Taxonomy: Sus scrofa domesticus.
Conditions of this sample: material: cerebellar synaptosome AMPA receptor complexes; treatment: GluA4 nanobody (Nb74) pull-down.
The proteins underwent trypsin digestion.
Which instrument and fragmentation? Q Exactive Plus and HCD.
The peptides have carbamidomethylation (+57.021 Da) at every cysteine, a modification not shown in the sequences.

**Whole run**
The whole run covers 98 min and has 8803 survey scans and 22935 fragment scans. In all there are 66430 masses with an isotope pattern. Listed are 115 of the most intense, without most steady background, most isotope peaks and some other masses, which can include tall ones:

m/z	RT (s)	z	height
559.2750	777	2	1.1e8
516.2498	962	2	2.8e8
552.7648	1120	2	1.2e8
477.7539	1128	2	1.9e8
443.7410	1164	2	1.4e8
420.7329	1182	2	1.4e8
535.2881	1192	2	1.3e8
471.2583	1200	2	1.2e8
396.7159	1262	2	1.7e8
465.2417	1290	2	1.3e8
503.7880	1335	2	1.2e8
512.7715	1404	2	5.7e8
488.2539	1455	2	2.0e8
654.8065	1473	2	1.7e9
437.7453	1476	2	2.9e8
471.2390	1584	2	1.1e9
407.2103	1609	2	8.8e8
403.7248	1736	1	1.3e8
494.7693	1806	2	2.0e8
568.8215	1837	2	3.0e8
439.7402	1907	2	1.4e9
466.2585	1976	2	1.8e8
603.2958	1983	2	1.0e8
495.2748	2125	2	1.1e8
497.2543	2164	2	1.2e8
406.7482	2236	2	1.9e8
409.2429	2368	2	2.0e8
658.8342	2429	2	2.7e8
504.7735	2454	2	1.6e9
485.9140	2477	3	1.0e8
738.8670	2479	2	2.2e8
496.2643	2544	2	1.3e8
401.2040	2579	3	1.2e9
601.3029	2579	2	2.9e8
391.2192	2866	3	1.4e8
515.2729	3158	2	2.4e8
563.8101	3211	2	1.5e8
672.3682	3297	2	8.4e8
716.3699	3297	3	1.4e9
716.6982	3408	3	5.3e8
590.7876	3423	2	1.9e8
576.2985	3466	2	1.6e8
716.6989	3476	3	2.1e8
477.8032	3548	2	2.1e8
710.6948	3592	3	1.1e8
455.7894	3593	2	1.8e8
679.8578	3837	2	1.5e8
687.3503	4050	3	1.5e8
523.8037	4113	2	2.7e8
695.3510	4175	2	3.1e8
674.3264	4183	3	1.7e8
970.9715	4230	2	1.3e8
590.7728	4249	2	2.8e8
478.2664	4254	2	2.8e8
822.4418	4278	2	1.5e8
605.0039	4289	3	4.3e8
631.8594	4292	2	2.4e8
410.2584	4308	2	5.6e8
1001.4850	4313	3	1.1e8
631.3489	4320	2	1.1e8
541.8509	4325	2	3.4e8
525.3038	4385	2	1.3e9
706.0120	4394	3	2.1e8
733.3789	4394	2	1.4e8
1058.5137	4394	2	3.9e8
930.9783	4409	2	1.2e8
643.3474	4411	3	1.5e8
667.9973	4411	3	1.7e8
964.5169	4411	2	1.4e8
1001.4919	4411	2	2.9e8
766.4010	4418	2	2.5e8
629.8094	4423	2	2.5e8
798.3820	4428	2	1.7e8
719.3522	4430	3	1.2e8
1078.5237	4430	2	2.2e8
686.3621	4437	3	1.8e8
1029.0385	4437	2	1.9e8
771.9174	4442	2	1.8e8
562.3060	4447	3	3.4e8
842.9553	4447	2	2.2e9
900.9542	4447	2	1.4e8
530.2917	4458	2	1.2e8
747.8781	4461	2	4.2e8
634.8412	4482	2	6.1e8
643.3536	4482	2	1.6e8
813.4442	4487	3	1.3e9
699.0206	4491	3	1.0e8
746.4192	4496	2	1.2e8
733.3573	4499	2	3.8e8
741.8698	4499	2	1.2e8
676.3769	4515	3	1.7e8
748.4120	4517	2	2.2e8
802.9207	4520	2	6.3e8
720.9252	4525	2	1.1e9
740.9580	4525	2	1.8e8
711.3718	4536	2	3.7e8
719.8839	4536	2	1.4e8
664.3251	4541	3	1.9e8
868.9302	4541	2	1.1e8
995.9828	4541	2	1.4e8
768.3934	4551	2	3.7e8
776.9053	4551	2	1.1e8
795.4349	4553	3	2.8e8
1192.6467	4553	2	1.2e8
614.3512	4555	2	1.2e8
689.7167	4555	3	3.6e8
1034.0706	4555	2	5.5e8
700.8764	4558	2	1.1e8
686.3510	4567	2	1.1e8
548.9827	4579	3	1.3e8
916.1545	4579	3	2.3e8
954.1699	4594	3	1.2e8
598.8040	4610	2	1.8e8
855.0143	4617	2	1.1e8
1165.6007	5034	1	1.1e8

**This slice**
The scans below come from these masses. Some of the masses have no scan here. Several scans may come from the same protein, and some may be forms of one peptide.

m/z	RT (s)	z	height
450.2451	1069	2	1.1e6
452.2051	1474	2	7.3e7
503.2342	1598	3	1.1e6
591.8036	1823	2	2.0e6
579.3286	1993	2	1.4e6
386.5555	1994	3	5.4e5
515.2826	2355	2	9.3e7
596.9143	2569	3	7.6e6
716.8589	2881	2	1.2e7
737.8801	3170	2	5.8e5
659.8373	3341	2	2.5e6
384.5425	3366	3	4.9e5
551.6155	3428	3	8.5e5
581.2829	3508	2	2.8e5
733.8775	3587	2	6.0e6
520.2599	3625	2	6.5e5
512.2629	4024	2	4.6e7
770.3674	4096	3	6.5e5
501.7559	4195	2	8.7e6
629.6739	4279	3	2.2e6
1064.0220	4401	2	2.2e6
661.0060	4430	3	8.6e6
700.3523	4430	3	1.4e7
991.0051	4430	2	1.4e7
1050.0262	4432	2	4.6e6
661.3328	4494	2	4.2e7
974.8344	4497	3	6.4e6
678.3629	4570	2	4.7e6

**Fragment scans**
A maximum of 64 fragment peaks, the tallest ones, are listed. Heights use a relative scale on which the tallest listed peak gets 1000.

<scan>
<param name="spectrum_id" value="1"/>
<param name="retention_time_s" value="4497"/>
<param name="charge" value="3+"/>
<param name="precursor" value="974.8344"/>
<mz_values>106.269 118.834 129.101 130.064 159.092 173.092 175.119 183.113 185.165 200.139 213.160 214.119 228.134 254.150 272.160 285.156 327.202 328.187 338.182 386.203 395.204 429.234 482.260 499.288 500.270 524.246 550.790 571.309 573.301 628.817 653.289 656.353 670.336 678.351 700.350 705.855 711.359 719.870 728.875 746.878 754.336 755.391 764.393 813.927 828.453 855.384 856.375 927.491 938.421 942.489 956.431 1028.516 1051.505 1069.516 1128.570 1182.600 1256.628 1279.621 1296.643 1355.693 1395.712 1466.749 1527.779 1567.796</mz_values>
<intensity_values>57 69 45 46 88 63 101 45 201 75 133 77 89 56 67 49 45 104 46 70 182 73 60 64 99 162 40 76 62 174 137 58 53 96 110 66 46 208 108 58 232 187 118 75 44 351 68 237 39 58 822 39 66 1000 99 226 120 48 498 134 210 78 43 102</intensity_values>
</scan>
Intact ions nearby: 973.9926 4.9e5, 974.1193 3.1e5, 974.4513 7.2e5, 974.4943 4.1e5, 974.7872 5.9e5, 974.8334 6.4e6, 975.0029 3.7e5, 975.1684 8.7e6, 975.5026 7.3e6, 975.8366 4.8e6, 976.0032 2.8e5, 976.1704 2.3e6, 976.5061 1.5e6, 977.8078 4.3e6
Peak labels: y9 1069.52; y8 956.43; y11 1296.64; y7 855.38; b17++ 927.49; y6 754.34; y10 1182.60; y12 1395.71; b13-H2O++ 719.87; a2 185.17; b14-H2O++ 755.39; y3 395.20; b11++ 628.82; y4 524.25; y5 653.29; b12 1355.69; b2 213.16; b11 1256.63; b14++ 764.39; b7 700.35; b13++ 728.88; b3 328.19; y14 1567.80; y1 175.12; b5 500.27; b10 1128.57; b12++ 678.35; internal-QV 228.13; W immonium 159.09; y13 1466.75; internal-VN 214.12; b6 571.31; internal-QV-CO 200.14; b15++ 813.93; b4 429.23; internal-TAVN 386.20; internal-VTA 272.16; y9-H2O 1051.51; internal-TA 173.09; b5-H2O 482.26; b9 942.49; internal-VTA-H2O 254.15; internal-AVN 285.16; y11-NH3 1279.62; y2 338.18; internal-VNI 327.20; b8 828.45; b14 1527.78; y8-H2O 938.42
Top candidate: VLDTAAEKNWQVTAVNILTTTEEGYR (confident)

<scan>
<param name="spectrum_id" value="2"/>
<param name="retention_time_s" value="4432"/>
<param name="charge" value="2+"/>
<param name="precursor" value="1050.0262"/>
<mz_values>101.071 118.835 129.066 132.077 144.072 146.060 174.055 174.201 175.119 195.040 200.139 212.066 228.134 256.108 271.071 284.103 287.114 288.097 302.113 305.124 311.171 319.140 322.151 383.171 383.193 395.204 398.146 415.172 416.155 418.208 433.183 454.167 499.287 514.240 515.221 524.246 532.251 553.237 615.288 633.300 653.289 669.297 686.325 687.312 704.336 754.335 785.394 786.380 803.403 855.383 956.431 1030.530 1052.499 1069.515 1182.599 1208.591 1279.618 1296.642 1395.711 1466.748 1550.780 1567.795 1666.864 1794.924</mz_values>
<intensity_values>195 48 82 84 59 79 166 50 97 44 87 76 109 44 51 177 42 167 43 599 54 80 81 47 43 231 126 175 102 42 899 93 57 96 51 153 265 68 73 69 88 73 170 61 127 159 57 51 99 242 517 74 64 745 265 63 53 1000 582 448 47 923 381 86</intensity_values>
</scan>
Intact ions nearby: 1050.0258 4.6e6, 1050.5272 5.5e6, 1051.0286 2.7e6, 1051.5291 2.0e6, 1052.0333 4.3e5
Relative to scan 1, the neutral mass is about 823.44 Da lighter. Shared peaks include that scan's y7, y8, y9, y10, y11, y12, y13 and y14. Moved by the same mass: that scan's b10 to 305.12 (b2 here), b11 to 433.18 (b3 here), b12 to 532.25 (b4 here), b14 to 704.34 (b6 here).
Peak labels: y11 1296.64; y14 1567.80; b3 433.18; y9 1069.52; b2 305.12; y12 1395.71; y8 956.43; y13 1466.75; y15 1666.86; b4 532.25; y10 1182.60; y7 855.38; y3 395.20; Q immonium 101.07; b3-H2O 415.17; b6-H2O 686.33; b2-NH3 288.10; y6 754.34; y4 524.25; b6 704.34; internal-QV 228.13; b3-NH3 416.16; b7 803.40; y1 175.12; b4-H2O 514.24; y5 653.29; internal-QV-CO 200.14; y16 1794.92; internal-W[Trp->Kynurenin]Q 319.14; b9 1030.53; b5-H2O 615.29; b5 633.30; b6-NH3 687.31; b7-H2O 785.39; y11-NH3 1279.62; b4-NH3 515.22; b7-NH3 786.38; y14-NH3 1550.78; internal-W[Trp->Kynurenin]QV 418.21; b2-H2O 287.11
Top candidate: NW[Trp->Kynurenin]QVTAVNILTTTEEGYR (probable)

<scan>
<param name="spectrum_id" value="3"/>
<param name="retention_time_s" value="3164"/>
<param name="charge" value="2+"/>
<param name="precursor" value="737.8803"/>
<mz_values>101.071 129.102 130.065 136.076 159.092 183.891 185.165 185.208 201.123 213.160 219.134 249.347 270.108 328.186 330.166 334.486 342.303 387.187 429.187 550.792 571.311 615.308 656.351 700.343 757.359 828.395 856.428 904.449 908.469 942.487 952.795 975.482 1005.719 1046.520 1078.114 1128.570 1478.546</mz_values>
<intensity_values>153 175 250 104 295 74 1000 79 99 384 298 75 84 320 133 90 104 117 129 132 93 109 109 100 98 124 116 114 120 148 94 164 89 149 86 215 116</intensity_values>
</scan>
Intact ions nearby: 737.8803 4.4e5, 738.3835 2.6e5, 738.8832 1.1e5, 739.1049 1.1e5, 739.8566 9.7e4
Compared with scan 1, the neutral mass is about 1447.74 Da lighter. Recurring here: scan 1's b2, b3, b6, b7, b9 and b10.
Peak labels: a2 185.17; b2 213.16; b3 328.19; y2 219.13; W immonium 159.09; b10 1128.57; y8 975.48; Q immonium 101.07; y9 1046.52; b9 942.49; y3-NH3 330.17; internal-NWQ 429.19; y7 904.45; b7 700.34; y2-H2O 201.12; b6 571.31
Top candidate: VLDTAAEKNWQVT (confident)

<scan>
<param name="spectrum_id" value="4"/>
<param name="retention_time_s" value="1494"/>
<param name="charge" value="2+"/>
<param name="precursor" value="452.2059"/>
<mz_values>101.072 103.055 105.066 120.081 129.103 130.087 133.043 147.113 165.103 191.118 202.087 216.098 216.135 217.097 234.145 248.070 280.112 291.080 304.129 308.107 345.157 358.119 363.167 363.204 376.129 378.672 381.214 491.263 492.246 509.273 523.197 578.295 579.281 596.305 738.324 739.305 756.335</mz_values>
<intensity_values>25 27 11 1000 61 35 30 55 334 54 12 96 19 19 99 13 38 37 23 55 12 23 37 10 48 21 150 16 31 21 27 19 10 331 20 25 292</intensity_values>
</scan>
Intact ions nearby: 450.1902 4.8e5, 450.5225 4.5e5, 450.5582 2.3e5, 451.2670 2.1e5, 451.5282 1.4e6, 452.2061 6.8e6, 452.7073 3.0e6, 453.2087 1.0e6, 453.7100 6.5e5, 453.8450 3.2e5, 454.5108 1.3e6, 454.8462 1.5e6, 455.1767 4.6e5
Peak labels: F immonium 120.08; y5 596.31; y6 756.34; y3 381.21; y2 234.15; internal-SQ 216.10; y1-H2O 129.10; y1 147.11; b2 308.11; internal-CSQ 376.13; a2 280.11; internal-SQF 363.17; y1-NH3 130.09; y4-NH3 492.25; C(cam) immonium 133.04; b4 523.20; Q immonium 101.07; y6-NH3 739.31; internal-CSQ-H2O 358.12; y4 509.27; y6++ 378.67; y6-H2O 738.32; y5-H2O 578.30; y2-H2O 216.14; y4-H2O 491.26; internal-CS 248.07; internal-SQF-H2O 345.16; y3-H2O 363.20; y5-NH3 579.28
Top candidate: FCSQFSK (confident)

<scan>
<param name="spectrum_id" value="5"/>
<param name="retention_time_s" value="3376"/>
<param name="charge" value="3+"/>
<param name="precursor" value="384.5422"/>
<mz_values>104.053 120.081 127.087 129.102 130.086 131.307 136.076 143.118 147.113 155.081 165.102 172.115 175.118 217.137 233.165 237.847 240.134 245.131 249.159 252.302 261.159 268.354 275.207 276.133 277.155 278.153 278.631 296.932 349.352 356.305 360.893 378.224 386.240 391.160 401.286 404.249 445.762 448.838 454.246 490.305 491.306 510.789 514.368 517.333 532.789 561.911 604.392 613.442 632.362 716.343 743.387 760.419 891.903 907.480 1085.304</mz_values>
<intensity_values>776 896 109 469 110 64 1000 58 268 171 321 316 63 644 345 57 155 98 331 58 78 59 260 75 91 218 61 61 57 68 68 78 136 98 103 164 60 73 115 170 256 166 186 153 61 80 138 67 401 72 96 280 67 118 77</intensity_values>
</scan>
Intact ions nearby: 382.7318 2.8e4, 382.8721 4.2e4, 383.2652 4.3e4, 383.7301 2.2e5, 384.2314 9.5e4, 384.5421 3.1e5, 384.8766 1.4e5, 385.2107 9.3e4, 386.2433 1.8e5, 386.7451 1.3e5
Peak labels: F immonium 120.08; M immonium 104.05; a2 217.14; y1-H2O 129.10; y5 632.36; internal-LF-CO 233.17; y6 760.42; y1 147.11; y2 275.21; y8++ 510.79; y3 404.25; y4 517.33; y3-H2O 386.24; y7 907.48; y7++ 454.25; y1-NH3 130.09; b2 245.13; internal-FQD 391.16; y6-NH3 743.39; internal-LF 261.16; internal-FQ 276.13
Top candidate: MLFQDLEKK (confident)

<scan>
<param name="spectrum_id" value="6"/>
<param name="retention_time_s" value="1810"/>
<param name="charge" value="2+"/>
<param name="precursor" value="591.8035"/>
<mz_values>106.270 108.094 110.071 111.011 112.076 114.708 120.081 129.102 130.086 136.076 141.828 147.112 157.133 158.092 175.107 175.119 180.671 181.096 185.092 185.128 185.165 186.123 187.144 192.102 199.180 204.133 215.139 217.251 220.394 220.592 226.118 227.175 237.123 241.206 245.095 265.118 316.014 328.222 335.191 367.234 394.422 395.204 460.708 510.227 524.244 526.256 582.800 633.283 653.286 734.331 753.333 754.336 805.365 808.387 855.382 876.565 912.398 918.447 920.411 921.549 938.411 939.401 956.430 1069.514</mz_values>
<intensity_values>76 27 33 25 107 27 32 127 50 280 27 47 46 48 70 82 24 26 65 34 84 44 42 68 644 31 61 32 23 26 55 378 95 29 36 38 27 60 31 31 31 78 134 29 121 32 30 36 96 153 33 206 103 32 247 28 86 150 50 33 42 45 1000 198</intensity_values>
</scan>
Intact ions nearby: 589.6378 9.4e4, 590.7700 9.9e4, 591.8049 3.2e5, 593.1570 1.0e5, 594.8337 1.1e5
Against scan 1, this peptide measures about 1739.89 Da lighter. Recurring here: that scan's y1, y3, y4, y5, y6, y7, y8 and y9.
Peak labels: y8 956.43; a2 199.18; b2 227.18; Y immonium 136.08; y7 855.38; y6 754.34; y9 1069.51; y4 524.24; y5 653.29; y1 175.12; y3 395.20; internal-LT 215.14; b3 328.22; y1-NH3 158.09; y8-NH3 939.40; internal-LT-CO 187.14; y8-H2O 938.41; y9-H2O++ 526.26; prec-H2O++ 582.80
Top candidate: ILTTTEEGYR (confident)

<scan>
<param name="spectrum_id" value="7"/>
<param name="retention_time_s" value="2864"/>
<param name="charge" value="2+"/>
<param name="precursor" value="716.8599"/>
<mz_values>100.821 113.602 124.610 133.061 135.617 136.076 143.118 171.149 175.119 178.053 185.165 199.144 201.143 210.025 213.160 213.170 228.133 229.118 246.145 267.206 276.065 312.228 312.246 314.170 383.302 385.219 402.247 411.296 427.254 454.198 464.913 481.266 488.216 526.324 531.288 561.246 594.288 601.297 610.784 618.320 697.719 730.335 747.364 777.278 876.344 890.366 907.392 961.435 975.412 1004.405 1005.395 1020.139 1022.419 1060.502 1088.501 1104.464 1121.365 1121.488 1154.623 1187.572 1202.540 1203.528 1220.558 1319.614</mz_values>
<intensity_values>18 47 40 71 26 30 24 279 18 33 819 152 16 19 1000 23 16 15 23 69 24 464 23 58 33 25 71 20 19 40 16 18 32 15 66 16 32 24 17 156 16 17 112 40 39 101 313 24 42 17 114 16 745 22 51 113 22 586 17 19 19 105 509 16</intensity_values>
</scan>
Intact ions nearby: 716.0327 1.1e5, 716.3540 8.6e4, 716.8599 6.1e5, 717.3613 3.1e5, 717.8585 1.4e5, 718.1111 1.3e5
Peak labels: b2 213.16; a2 185.17; y8 1022.42; y9 1121.49; y10 1220.56; b3 312.23; y7 907.39; internal-VV-CO 171.15; y5 618.32; internal-VV 199.14; y8-NH3 1005.40; y9-NH3 1104.46; y6 747.36; y10-NH3 1203.53; y7-NH3 890.37; y3 402.25; y1 133.06; y4 531.29; internal-VVD 314.17; y7++ 454.20; a4 383.30; b10++ 594.29; y3-NH3 385.22; internal-DC 276.07; y5-NH3 601.30; y2 246.15; b4 411.30; y10-H2O 1202.54; b10 1187.57; y6-NH3 730.34; y8-H2O 1004.41; y10++ 610.78; y2-H2O 228.13; y9++ 561.25; y11 1319.61; b5 526.32; y2-NH3 229.12
Top candidate: LVVVDCESERLN (confident)

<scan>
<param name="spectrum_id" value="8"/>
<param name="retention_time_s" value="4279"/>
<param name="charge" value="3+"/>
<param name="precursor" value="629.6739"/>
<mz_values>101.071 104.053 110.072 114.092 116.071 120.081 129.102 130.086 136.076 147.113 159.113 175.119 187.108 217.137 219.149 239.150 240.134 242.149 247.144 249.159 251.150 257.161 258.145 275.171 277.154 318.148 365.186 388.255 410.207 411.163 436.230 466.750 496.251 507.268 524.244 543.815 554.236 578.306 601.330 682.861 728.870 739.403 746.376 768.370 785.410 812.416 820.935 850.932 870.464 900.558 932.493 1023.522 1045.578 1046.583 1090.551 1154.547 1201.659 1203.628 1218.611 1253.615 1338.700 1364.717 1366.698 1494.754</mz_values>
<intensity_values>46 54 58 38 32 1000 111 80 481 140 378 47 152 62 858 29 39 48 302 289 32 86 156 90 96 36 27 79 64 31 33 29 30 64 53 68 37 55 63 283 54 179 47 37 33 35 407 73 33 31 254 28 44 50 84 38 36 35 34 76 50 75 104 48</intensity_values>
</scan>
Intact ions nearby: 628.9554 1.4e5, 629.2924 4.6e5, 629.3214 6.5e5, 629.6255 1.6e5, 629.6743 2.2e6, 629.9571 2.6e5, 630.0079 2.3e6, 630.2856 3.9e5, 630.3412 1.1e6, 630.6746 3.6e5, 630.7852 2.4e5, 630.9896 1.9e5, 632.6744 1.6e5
Peak labels: F immonium 120.08; a2 219.15; Y immonium 136.08; y14++ 820.94; internal-SV-CO 159.11; b2 247.14; internal-YI-CO 249.16; y12++ 682.86; y13++ 739.40; y2-NH3 258.15; internal-SV 187.11; y1 147.11; y1-H2O 129.10; internal-YI 277.15; y2 275.17; y2-H2O 257.16; y1-NH3 130.09; y3 388.26; y12 1364.72; y10++ 543.82; b3 410.21; y11++ 601.33; internal-LQ 242.15; Q immonium 101.07; y11 1201.66; y14-NH3++ 812.42; y15++ 870.46; y8 900.56
Top candidate: FVYIYDADRGLSVLQK (confident)

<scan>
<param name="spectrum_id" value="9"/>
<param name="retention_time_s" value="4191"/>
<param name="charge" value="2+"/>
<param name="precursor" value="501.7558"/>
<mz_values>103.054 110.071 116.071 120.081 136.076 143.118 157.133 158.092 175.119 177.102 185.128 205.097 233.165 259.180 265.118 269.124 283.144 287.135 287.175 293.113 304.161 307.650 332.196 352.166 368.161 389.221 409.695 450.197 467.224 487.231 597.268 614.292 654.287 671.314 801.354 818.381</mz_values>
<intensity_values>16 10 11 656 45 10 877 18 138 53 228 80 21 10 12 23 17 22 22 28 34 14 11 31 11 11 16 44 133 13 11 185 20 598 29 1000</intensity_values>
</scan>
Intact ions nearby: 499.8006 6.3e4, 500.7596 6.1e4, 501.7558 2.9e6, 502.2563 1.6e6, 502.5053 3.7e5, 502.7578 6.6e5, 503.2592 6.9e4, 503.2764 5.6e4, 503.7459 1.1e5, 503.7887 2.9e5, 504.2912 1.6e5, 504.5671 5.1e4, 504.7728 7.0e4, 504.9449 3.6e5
Peak labels: y6 818.38; a2 157.13; F immonium 120.08; y5 671.31; b2 185.13; y4 614.29; y1 175.12; y3 467.22; internal-FG 205.10; internal-FG-CO 177.10; Y immonium 136.08; y3-NH3 450.20; y2 304.16; internal-FGF 352.17; y6-NH3 801.35; internal-YE 293.11; y2-NH3 287.14; y5-NH3 654.29; y1-NH3 158.09; y6++ 409.70; y4++ 307.65; internal-YE-CO 265.12; internal-GFY 368.16; y4-NH3 597.27; b3 332.20; b4 389.22
Top candidate: AIFGFYER (confident)

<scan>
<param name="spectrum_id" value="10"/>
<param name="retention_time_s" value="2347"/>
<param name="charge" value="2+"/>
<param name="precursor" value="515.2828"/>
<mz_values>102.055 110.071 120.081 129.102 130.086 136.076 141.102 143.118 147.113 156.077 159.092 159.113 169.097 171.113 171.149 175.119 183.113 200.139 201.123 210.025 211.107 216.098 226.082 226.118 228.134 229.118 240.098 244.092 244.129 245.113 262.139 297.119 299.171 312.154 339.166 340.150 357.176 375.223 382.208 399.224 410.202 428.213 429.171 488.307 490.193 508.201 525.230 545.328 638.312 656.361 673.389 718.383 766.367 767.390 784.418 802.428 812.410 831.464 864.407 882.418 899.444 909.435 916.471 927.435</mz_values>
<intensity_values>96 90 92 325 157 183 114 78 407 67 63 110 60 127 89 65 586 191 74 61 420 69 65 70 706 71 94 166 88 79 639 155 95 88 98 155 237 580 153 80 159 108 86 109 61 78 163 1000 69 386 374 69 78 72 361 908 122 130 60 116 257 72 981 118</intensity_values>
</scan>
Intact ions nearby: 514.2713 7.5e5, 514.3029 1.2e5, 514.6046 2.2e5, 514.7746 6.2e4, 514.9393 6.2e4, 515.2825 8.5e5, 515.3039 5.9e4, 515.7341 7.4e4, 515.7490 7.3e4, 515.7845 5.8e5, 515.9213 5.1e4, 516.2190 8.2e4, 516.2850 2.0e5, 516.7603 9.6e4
Peak labels: y5 545.33; y8 916.47; y7 802.43; b2 228.13; y2 262.14; y3 375.22; b2-NH3 211.11; y1 147.11; y6-NH3 656.36; y6 673.39; y7-H2O 784.42; y1-H2O 129.10; y8-NH3 899.44; b3 357.18; a2 200.14; internal-NE 244.09; b5-NH3 525.23; y1-NH3 130.09; b3-NH3 340.15; internal-GL 171.11; y4 488.31; internal-EQGL 428.21; b3-H2O 339.17; E immonium 102.06; internal-QGL 299.17; y2-H2O 244.13; internal-NEQG 429.17; internal-GLLD 399.22; y2-NH3 245.11; internal-GL-CO 143.12; internal-LD-CO 201.12; internal-LD 229.12; b6-NH3 638.31; internal-NE-CO 216.10; internal-NE-H2O 226.08
Top candidate: LNEQGLLDK (confident)

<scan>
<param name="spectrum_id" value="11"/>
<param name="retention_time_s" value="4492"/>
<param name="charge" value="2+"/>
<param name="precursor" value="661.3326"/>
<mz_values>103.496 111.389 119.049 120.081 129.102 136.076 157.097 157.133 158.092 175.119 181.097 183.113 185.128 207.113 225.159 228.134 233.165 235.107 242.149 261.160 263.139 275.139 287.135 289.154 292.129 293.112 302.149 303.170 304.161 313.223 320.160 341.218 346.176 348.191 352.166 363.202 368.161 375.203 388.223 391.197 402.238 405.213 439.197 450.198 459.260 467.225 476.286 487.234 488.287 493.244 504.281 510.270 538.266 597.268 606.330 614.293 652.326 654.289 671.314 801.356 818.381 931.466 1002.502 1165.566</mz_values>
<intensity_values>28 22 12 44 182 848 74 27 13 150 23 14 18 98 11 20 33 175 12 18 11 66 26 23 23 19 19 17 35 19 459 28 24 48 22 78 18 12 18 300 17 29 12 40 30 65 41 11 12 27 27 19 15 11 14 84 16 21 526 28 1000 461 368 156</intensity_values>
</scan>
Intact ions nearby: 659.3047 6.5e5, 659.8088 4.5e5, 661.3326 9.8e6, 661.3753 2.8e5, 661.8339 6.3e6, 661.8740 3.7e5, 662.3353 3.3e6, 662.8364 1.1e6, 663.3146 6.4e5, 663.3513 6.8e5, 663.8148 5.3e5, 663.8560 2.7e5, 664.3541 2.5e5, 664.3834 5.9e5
Compared with scan 9, this peptide measures about 319.15 Da heavier. The peaks in common include scan 9's y1, y2, y3, y4, y5 and y6. Shifted by that mass: scan 9's b2 to 504.28 (b5 here).
Peak labels: y6 818.38; Y immonium 136.08; y5 671.31; y7 931.47; b3 320.16; y8 1002.50; b4 391.20; a2 129.10; internal-YA 235.11; y9 1165.57; y1 175.12; internal-YA-CO 207.11; y4 614.29; a4 363.20; b2 157.10; y3 467.23; internal-YAI 348.19; F immonium 120.08; a5 476.29; y3-NH3 450.20; y2 304.16; internal-IF-CO 233.17; y6-NH3 801.36; y8-NH3++ 493.24; internal-AI-CO 157.13; b5 504.28; y2-NH3 287.14; internal-FGF 352.17; y5-NH3 654.29; b3-H2O 302.15; internal-YE 293.11; internal-IF 261.16; internal-GFY 368.16; internal-AI 185.13; prec-H2O++ 652.33; y1-NH3 158.09; y4-NH3 597.27; internal-VY 263.14
Top candidate: GVYAIFGFYER (confident)

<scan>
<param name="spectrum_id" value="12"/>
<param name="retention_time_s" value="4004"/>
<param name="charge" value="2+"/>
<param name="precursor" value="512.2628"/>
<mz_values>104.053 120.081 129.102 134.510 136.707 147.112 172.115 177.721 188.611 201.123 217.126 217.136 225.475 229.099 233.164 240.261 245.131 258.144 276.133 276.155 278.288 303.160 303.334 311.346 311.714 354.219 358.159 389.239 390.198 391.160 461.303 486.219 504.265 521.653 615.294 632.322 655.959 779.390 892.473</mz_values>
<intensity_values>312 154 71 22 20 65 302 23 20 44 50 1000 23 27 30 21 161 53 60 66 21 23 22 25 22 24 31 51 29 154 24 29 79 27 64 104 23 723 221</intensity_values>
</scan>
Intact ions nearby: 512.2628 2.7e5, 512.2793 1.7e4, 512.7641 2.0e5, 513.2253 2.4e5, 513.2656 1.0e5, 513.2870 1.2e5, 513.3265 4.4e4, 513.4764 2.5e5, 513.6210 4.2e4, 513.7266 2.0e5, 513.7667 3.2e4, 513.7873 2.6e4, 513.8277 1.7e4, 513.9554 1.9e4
Compared with scan 5, this peptide measures about 128.09 Da lighter. The peaks in common include scan 5's b2 and y1. Moved by the same mass: scan 5's y3 to 276.16 (y2 here), y4 to 389.24 (y3 here), y5 to 504.27 (y4 here), y6 to 632.32 (y5 here), y7 to 779.39 (y6 here).
Peak labels: a2 217.14; y6 779.39; M immonium 104.05; y7 892.47; b2 245.13; F immonium 120.08; internal-FQD 391.16; y5 632.32; y4 504.27; y1-H2O 129.10; y2 276.16; y1 147.11; y5-NH3 615.29; internal-FQ 276.13; y2-H2O 258.14; y3 389.24; internal-DLE 358.16; internal-QDLE 486.22; y6++ 390.20
Top candidate: MLFQDLEK (confident)

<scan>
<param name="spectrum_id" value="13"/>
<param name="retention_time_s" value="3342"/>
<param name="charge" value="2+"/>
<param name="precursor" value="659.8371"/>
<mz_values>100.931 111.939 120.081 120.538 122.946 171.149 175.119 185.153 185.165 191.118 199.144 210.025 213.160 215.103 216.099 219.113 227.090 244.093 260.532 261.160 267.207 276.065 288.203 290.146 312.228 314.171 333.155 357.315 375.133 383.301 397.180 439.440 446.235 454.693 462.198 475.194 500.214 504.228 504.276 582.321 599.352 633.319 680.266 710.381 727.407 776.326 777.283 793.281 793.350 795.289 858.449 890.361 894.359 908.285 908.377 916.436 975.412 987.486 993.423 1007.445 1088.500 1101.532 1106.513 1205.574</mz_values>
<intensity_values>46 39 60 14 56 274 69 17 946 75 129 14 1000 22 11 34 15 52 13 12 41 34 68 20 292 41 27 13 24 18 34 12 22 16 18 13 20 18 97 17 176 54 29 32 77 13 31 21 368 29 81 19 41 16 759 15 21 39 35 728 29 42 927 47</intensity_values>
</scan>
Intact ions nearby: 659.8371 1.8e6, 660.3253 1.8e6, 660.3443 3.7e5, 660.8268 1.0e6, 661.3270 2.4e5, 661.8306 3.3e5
Relative to scan 7, the neutral mass is about 114.05 Da lighter. The peaks in common include scan 7's b2 and b3. Shifted by that mass, divided by the ion's charge: scan 7's y3 to 288.20 (y2 here), y5 to 504.28 (y4 here), y6 to 633.32 (y5 here), y7 to 793.35 (y6 here), y7++ to 397.18 (y6++ here).
Peak labels: b2 213.16; a2 185.17; y9 1106.51; y7 908.38; y8 1007.45; y6 793.35; b3 312.23; internal-VV-CO 171.15; internal-VV 199.14; y4 504.28; y2 288.20; y5 633.32; y10 1205.57; internal-VVD 314.17; internal-DC 276.07; y6++ 397.18; y9-H2O 1088.50; internal-VDC 375.13; internal-VD 215.10; y7-H2O 890.36; y8++ 504.23; y7++ 454.69; y6-NH3 776.33
Top candidate: LVVVDCESERL (confident)

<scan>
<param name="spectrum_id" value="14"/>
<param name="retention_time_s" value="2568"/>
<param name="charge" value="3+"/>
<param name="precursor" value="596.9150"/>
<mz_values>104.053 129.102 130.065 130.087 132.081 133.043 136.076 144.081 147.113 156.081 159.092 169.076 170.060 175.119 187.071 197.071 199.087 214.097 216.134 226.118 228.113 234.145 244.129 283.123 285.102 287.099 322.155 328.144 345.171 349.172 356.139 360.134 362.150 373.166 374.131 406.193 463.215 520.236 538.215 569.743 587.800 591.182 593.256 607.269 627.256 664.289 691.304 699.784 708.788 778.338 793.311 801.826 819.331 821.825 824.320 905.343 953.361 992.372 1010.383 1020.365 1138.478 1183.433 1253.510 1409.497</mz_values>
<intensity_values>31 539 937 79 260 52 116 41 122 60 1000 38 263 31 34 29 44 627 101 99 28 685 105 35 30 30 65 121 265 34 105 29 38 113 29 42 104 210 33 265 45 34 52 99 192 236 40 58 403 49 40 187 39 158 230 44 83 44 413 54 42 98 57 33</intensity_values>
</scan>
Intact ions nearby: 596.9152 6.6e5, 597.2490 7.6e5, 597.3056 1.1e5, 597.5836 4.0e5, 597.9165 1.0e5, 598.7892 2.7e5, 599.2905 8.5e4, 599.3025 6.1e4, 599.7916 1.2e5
Peak labels: W immonium 159.09; y2 234.15; y1-H2O 129.10; y11 1010.38; y14++ 708.79; y12++ 569.74; a2 345.17; y8 664.29; y9 824.32; y6 520.24; y13++ 627.26; y15++ 801.83; y1 147.11; Y immonium 136.08; b2 373.17; internal-DK 244.13; y5 463.22; y2-H2O 216.13; y7 607.27; y10 953.36; y1-NH3 130.09; y14-H2O++ 699.78; y13 1253.51; C(cam) immonium 133.04; y11-H2O 992.37; y12 1138.48; y4 406.19; y15-NH3++ 793.31; internal-GE 187.07; y3 349.17; internal-GGGD 287.10
Top candidate: WWYDKGECGSGGGDSK (confident)

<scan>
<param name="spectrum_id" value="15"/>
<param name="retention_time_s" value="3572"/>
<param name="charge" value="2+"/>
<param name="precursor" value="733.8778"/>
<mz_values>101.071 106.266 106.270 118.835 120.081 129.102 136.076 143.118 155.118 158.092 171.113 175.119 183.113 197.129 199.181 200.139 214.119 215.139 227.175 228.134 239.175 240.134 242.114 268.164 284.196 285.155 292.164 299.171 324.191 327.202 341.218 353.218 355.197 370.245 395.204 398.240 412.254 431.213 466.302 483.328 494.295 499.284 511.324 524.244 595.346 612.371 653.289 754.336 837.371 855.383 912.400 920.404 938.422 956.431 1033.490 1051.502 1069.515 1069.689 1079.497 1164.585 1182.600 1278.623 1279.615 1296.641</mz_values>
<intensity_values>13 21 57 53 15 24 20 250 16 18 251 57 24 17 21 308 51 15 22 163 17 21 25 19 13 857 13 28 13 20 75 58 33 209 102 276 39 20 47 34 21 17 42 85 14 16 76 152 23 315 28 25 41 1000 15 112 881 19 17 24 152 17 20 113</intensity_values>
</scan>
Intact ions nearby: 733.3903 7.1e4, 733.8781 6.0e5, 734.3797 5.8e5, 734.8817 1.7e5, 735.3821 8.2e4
Relative to scan 6, the neutral mass is about 284.15 Da heavier. Shared peaks include that scan's y1, y3, y4, y5, y6, y7, y8 and y9. Moved by the same mass: scan 6's b2 to 511.32 (b5 here), b3 to 612.37 (b6 here).
Peak labels: y8 956.43; y9 1069.52; b3 285.16; y7 855.38; internal-NI-CO 200.14; b4 398.24; b2 171.11; a2 143.12; a4 370.25; internal-NI 228.13; y6 754.34; y10 1182.60; y11 1296.64; y9-H2O 1051.50; y3 395.20; y4 524.24; y5 653.29; internal-NIL 341.22; y1 175.12; internal-VN 214.12; b5 511.32; y8-H2O 938.42; a5 483.33; y10-H2O 1164.59; y7-H2O 837.37; internal-IL 227.18; internal-IL-CO 199.18; b5-NH3 494.30; y11-NH3 1279.62; internal-VNI 327.20; Y immonium 136.08; y1-NH3 158.09; internal-LT-H2O 197.13; y11-H2O 1278.62; b6 612.37; internal-LT 215.14; b6-NH3 595.35
Top candidate: AVNILTTTEEGYR (confident)

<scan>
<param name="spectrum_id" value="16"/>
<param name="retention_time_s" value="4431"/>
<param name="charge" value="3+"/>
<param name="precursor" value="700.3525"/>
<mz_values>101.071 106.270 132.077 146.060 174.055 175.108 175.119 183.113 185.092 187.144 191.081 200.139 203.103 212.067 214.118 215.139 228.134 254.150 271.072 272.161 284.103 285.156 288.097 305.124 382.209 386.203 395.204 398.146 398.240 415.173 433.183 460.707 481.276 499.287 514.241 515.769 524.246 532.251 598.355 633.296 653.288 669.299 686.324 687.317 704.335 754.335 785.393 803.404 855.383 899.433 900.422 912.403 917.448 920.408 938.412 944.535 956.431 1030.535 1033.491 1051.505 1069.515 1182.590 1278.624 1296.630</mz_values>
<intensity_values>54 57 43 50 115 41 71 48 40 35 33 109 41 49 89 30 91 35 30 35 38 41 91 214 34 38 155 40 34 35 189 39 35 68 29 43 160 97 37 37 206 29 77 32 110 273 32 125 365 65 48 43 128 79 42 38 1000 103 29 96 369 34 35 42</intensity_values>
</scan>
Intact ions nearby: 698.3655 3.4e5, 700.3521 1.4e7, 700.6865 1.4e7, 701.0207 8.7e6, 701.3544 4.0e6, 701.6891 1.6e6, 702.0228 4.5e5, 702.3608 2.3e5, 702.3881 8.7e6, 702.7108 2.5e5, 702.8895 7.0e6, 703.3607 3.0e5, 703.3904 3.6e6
Same neutral mass as scan 2, at another charge and at about the same time. Recurring here: that scan's y4, y5, y6, y7, y8, y9, y10 and y11.
Peak labels: y8 956.43; y9 1069.52; y7 855.38; y6 754.34; b2 305.12; y5 653.29; b3 433.18; y4 524.25; y3 395.20; b8 917.45; b7 803.40; b6 704.34; internal-QV-CO 200.14; b9 1030.54; b4 532.25; y9-H2O 1051.51; b2-NH3 288.10; internal-QV 228.13; internal-VN 214.12; b6-H2O 686.32; y1 175.12; b8-H2O 899.43; Q immonium 101.07; b8-NH3 900.42; y11 1296.63; y8-H2O 938.41; internal-TT 203.10; internal-AVN 285.16; internal-TT-CO 175.11; internal-TT-H2O 185.09; internal-TAVN 386.20; b5 633.30; b3-H2O 415.17; y11-H2O 1278.62; internal-VTA-H2O 254.15; internal-VTA 272.16; internal-LT-CO 187.14; internal-AVNI 398.24; y10 1182.59; b7-H2O 785.39; internal-LT 215.14; b4-H2O 514.24
Top candidate: NW[Trp->Kynurenin]QVTAVNILTTTEEGYR (probable)

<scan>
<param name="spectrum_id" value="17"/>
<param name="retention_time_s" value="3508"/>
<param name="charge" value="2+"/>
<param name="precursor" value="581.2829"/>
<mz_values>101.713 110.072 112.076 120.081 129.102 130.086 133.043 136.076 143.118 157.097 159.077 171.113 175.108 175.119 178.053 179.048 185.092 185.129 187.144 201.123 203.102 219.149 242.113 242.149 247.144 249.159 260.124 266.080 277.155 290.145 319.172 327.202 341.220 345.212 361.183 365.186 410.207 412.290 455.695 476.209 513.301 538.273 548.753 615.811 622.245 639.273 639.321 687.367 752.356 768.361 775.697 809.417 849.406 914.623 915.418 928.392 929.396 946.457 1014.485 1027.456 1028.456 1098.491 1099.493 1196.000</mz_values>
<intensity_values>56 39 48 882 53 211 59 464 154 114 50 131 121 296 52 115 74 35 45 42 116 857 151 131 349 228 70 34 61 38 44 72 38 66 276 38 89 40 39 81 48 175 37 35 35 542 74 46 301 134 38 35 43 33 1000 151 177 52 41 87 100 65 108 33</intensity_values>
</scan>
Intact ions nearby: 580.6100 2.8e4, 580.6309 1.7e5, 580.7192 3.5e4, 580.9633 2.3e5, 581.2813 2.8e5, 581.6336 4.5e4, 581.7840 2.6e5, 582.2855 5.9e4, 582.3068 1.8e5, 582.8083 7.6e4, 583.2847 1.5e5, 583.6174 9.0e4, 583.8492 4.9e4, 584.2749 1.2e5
Relative to scan 8, this peptide measures about 725.45 Da lighter. Shared peaks include scan 8's b2 and b3. Moved by the same mass: scan 8's y11 to 476.21 (y4 here), y12 to 639.27 (y5 here).
Peak labels: y7 915.42; F immonium 120.08; a2 219.15; y5 639.27; Y immonium 136.08; b2 247.14; y6 752.36; y1 175.12; y3 361.18; internal-YI-CO 249.16; b3 410.21; y4 476.21; internal-YI 277.16; y8 1014.49; y2 290.15; y5-NH3 622.25
Top candidate: FVYIYDADR (confident)
Likely interfering peptide: TTGLVGLAVCETPHER (3+, m/z 580.63): b2 203.10; b3 260.12; y4 538.27; y5 639.32; y6 768.36; y7 928.39; y8 1027.46; y9 1098.49

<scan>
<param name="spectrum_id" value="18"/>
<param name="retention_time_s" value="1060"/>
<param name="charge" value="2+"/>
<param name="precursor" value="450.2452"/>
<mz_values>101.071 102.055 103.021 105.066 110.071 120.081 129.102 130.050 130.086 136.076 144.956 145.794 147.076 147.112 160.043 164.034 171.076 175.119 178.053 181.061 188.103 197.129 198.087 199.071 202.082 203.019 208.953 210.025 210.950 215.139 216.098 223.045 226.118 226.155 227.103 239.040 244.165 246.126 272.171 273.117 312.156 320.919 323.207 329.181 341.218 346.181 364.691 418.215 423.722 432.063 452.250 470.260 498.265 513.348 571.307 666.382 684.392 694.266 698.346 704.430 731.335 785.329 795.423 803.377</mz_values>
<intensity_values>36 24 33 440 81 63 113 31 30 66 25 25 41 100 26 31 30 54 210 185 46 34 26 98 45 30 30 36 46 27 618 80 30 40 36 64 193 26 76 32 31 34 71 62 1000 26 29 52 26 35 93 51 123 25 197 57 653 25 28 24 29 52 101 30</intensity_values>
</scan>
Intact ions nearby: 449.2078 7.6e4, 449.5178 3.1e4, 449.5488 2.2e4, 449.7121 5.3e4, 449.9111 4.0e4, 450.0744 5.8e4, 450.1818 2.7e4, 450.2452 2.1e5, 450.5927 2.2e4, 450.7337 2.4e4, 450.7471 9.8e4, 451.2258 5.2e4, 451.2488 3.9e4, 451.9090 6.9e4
Peak labels: y3 341.22; y6 684.39; b2 216.10; y5 571.31; y2 244.17; y1-H2O 129.10; y7-NH3 795.42; y1 147.11; b2-NH3 199.07; y4-H2O 452.25; y3-H2O 323.21; b3 329.18; y6-H2O 666.38; y4 470.26; a2 188.10; y2-H2O 226.16; Q immonium 101.07; internal-EP 227.10; internal-LT-H2O 197.13; b3-NH3 312.16; y1-NH3 130.09; internal-LT 215.14; b2-H2O 198.09; E immonium 102.06
Top candidate: SQLTEPPK (confident)

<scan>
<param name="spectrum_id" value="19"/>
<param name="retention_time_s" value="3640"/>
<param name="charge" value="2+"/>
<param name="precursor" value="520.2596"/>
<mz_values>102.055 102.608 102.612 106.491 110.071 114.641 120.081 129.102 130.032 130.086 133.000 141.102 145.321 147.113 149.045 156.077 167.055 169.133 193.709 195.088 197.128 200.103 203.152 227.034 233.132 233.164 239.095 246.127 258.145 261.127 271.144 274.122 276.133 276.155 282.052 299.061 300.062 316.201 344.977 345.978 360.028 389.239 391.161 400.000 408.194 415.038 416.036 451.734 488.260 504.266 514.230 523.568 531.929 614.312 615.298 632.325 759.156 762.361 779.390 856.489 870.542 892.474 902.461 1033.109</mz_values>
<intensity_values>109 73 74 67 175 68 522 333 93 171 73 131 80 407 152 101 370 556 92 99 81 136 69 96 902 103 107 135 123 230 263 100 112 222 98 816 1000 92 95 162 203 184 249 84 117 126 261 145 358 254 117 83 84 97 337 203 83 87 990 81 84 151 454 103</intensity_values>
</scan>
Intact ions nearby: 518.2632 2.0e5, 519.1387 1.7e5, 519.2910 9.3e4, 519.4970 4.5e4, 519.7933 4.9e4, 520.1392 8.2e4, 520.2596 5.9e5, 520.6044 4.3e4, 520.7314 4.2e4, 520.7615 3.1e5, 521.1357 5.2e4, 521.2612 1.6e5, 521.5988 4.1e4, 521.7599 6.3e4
Compared with scan 12, the neutral mass is about 15.99 Da heavier. Shared peaks include scan 12's y1, y2, y3, y4, y5, y6 and y7. Shifted by that mass: scan 12's b2 to 261.13.
Peak labels: y6 779.39; a2 233.13; F immonium 120.08; y1 147.11; prec-CH4SO++ 488.26; y5-NH3 615.30; y1-H2O 129.10; y4 504.27; internal-FQD 391.16; b2 261.13; y2 276.16; y5 632.33; y3 389.24; y1-NH3 130.09; y7 892.47; y2-H2O 258.15; b3 408.19; E immonium 102.06; y5-H2O 614.31; y6-NH3 762.36; b2-CH4SO 197.13
Top candidate: M[Oxidation]LFQDLEK (confident)

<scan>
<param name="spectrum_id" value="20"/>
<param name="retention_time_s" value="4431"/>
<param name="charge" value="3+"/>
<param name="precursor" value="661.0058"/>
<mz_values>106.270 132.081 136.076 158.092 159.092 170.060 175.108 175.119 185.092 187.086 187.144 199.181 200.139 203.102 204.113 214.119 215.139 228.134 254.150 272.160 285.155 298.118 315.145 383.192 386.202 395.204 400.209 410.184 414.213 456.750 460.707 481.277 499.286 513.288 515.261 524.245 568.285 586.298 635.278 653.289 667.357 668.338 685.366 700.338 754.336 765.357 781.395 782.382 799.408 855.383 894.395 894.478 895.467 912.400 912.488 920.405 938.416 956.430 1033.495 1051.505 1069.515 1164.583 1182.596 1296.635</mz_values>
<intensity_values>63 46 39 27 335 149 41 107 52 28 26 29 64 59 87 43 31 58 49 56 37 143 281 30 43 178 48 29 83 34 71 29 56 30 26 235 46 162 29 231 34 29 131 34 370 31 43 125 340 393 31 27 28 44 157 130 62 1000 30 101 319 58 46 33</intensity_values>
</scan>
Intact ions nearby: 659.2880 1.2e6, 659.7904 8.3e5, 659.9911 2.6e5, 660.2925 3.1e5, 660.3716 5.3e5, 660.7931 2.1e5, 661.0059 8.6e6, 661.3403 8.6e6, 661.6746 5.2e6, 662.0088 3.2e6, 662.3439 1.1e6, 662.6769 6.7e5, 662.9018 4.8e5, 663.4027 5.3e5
Relative to scan 15, the neutral mass is about 514.25 Da heavier. Recurring here: that scan's y4, y5, y6, y7, y8, y9, y10 and y11. Moved by the same mass: scan 15's b2 to 685.37 (b6 here), b3 to 799.41 (b7 here), b4 to 912.49 (b8 here).
Peak labels: y8 956.43; y7 855.38; y6 754.34; b7 799.41; W immonium 159.09; y9 1069.52; b2 315.15; y4 524.25; y5 653.29; y3 395.20; b5 586.30; b8 912.49; b2-NH3 298.12; b6 685.37; b7-NH3 782.38; y1 175.12; y9-H2O 1051.51; b3 414.21; internal-QV-CO 200.14; y8-H2O 938.42; internal-TT 203.10; internal-QV 228.13; y10-H2O 1164.58; internal-VTA 272.16; internal-TT-H2O 185.09; internal-VTA-H2O 254.15; y10 1182.60; b5-H2O 568.29; internal-VN 214.12; internal-TAVN 386.20; b7-H2O 781.40; internal-TT-CO 175.11; Y immonium 136.08; internal-AVN 285.16; b6-H2O 667.36; y11 1296.64; internal-LT 215.14; b6-NH3 668.34; y5-H2O 635.28; b8-NH3 895.47; y1-NH3 158.09; b8-H2O 894.48; internal-LT-CO 187.14; b4 515.26
Top candidate: WQVTAVNILTTTEEGYR (confident)

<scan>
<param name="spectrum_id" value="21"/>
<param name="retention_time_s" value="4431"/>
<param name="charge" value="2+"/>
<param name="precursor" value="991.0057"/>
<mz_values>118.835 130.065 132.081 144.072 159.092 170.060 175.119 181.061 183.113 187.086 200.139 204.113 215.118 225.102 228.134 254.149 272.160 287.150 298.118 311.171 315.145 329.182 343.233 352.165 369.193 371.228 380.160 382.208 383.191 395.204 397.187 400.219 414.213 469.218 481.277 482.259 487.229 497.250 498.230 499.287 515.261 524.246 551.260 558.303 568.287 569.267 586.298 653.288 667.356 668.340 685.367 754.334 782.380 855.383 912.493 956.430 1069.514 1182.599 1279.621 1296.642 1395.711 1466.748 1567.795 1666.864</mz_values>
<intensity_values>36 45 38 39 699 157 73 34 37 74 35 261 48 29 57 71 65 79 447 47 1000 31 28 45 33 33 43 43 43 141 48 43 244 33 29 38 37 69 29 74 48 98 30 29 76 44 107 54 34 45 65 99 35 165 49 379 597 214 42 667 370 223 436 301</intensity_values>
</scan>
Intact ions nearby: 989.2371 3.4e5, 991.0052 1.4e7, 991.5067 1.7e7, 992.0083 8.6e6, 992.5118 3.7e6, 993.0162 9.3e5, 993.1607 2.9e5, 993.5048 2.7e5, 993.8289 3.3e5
Same neutral mass as scan 20, at another charge and at about the same time. Recurring here: scan 20's y4, y5, y6, y7, y8, y9, y10 and y11.
Peak labels: b2 315.15; W immonium 159.09; y11 1296.64; y9 1069.51; b2-NH3 298.12; y14 1567.80; y8 956.43; y12 1395.71; y15 1666.86; b3 414.21; y13 1466.75; y10 1182.60; y7 855.38; y3 395.20; b5 586.30; y6 754.33; y4 524.25; a2 287.15; b5-H2O 568.29; y1 175.12; internal-VTA-H2O 254.15; b4-H2O 497.25; internal-VTA 272.16; b6 685.37; internal-QV 228.13; y5 653.29; b8 912.49; b3-NH3 397.19; b4 515.26; internal-QVT-H2O 311.17; b6-NH3 668.34; b5-NH3 569.27; internal-QVTA 400.22; y11-NH3 1279.62; b7-NH3 782.38; internal-QV-CO 200.14; b6-H2O 667.36; internal-VTAV 371.23; internal-QVT 329.18; a5 558.30; b4-NH3 498.23
Top candidate: WQVTAVNILTTTEEGYR (confident)

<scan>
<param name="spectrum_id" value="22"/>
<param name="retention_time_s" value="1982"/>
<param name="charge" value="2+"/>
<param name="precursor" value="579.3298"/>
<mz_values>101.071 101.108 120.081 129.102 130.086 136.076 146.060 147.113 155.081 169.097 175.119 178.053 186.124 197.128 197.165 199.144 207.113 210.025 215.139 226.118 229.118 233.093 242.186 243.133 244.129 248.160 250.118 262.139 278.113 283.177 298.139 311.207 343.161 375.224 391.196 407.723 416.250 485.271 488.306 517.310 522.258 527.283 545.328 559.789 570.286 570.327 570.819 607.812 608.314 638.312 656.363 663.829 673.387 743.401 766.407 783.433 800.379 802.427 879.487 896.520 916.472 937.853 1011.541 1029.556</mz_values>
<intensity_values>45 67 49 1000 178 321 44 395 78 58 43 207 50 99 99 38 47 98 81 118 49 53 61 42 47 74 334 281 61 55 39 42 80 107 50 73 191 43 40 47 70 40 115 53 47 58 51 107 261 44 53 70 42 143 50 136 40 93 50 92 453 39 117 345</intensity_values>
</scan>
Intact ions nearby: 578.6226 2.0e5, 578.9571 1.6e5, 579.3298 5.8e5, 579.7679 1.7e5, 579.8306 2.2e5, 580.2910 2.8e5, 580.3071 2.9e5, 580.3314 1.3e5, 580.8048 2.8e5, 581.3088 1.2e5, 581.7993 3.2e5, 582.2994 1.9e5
Compared with scan 10, this peptide measures about 128.09 Da heavier. Recurring here: scan 10's y1, y2, y3, y4, y5, y6, y7 and y8. Moved by the same mass: scan 10's b3 to 485.27 (b4 here).
Peak labels: y1-H2O 129.10; y8 916.47; y1 147.11; y9 1029.56; y2 262.14; y1-NH3 130.09; b7 783.43; b9 1011.54; y5 545.33; y3 375.22; y7 802.43; b8 896.52; a1 101.11; b2 242.19; prec-H2O++ 570.33; y6-NH3 656.36; prec-NH3++ 570.82; b8-NH3 879.49; b7-NH3 766.41; y2-H2O 244.13; Q immonium 101.07; b4 485.27; y6 673.39; y4 488.31
Top candidate: KLNEQGLLDK (confident)

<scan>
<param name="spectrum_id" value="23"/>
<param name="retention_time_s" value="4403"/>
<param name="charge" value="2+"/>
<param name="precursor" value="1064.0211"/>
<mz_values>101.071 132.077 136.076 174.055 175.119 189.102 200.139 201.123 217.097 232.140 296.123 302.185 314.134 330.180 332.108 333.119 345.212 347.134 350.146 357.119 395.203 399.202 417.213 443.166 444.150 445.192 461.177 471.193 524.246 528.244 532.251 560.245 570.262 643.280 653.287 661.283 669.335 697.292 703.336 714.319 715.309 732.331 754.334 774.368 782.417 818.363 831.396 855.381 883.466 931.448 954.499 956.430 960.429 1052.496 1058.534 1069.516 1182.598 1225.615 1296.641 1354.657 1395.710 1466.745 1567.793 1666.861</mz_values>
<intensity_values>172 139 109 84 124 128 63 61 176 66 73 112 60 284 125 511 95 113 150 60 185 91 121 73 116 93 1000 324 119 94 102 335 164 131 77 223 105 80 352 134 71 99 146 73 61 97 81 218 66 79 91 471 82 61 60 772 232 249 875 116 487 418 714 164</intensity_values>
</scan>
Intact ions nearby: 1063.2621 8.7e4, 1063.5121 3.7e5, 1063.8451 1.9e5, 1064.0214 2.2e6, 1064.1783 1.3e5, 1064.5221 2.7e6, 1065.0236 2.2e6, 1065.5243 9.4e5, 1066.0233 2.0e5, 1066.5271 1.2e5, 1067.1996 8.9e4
Against scan 2, this peptide measures about 27.99 Da heavier. Shared peaks include that scan's y8, y9, y10, y11, y12, y13, y14 and y15. Shifted by that mass: scan 2's b2 to 333.12, b3 to 461.18, b4 to 560.25, b6 to 732.33, b7 to 831.40.
Peak labels: b3 461.18; y11 1296.64; y9 1069.52; y14 1567.79; b2 333.12; y12 1395.71; y8 956.43; y13 1466.75; b4 560.25; y10 1182.60; y7 855.38; y3 395.20; Q immonium 101.07; y15 1666.86; y6 754.33; b6-H2O 714.32; b5-H2O 643.28; y1 175.12; y4 524.25; b3-NH3 444.15; internal-W[Dioxidation]Q 347.13; Y immonium 136.08; a4 532.25; b6 732.33; b7 831.40; y5 653.29; b3-H2O 443.17; b6-NH3 715.31; y9-NH3 1052.50; internal-VT 201.12; b9 1058.53
Top candidate: NW[Dioxidation]QVTAVNILTTTEEGYR (probable)

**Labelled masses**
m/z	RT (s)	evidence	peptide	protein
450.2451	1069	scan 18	SQLTEPPK	GRIA1
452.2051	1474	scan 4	FCSQFSK	GRIA1
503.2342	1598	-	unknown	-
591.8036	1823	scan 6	ILTTTEEGYR	GRIA1
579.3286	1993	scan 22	KLNEQGLLDK	a variant or close relative of GRIA1
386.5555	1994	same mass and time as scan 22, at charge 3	KLNEQGLLDK	a variant or close relative of GRIA1
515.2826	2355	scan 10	LNEQGLLDK	a variant or close relative of GRIA1
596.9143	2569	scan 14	WWYDKGECGSGGGDSK	a variant or close relative of GRIA1
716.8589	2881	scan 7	LVVVDCESERLN	GRIA1
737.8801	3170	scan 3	VLDTAAEKNWQVT	GRIA1
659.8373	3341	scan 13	LVVVDCESERL	GRIA1
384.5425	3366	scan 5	MLFQDLEKK	GRIA1
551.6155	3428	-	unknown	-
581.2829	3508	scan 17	FVYIYDADR	GRIA1
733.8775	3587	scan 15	AVNILTTTEEGYR	GRIA1
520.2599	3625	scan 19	M[Oxidation]LFQDLEK	GRIA1
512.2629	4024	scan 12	MLFQDLEK	GRIA1
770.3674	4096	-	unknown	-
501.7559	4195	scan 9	AIFGFYER	GRIA1
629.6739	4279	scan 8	FVYIYDADRGLSVLQK	GRIA1
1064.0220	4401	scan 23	NW[Dioxidation]QVTAVNILTTTEEGYR	GRIA1
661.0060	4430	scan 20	WQVTAVNILTTTEEGYR	GRIA1
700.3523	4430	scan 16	NW[Trp->Kynurenin]QVTAVNILTTTEEGYR	GRIA1
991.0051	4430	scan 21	WQVTAVNILTTTEEGYR	GRIA1
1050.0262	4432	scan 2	NW[Trp->Kynurenin]QVTAVNILTTTEEGYR	GRIA1
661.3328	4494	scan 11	GVYAIFGFYER	GRIA1
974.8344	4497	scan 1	VLDTAAEKNWQVTAVNILTTTEEGYR	GRIA1
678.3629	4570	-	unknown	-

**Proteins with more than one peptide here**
- Scans 1, 2, 3, 4, 5, 6, 7, 8, 9, 10, 11, 12, 13, 14, 15, 16, 17, 18, 19, 20, 21, 22 and 23: 19 peptides of Glutamate receptor (GRIA1, A0A8D1UTC3) or of its close relatives.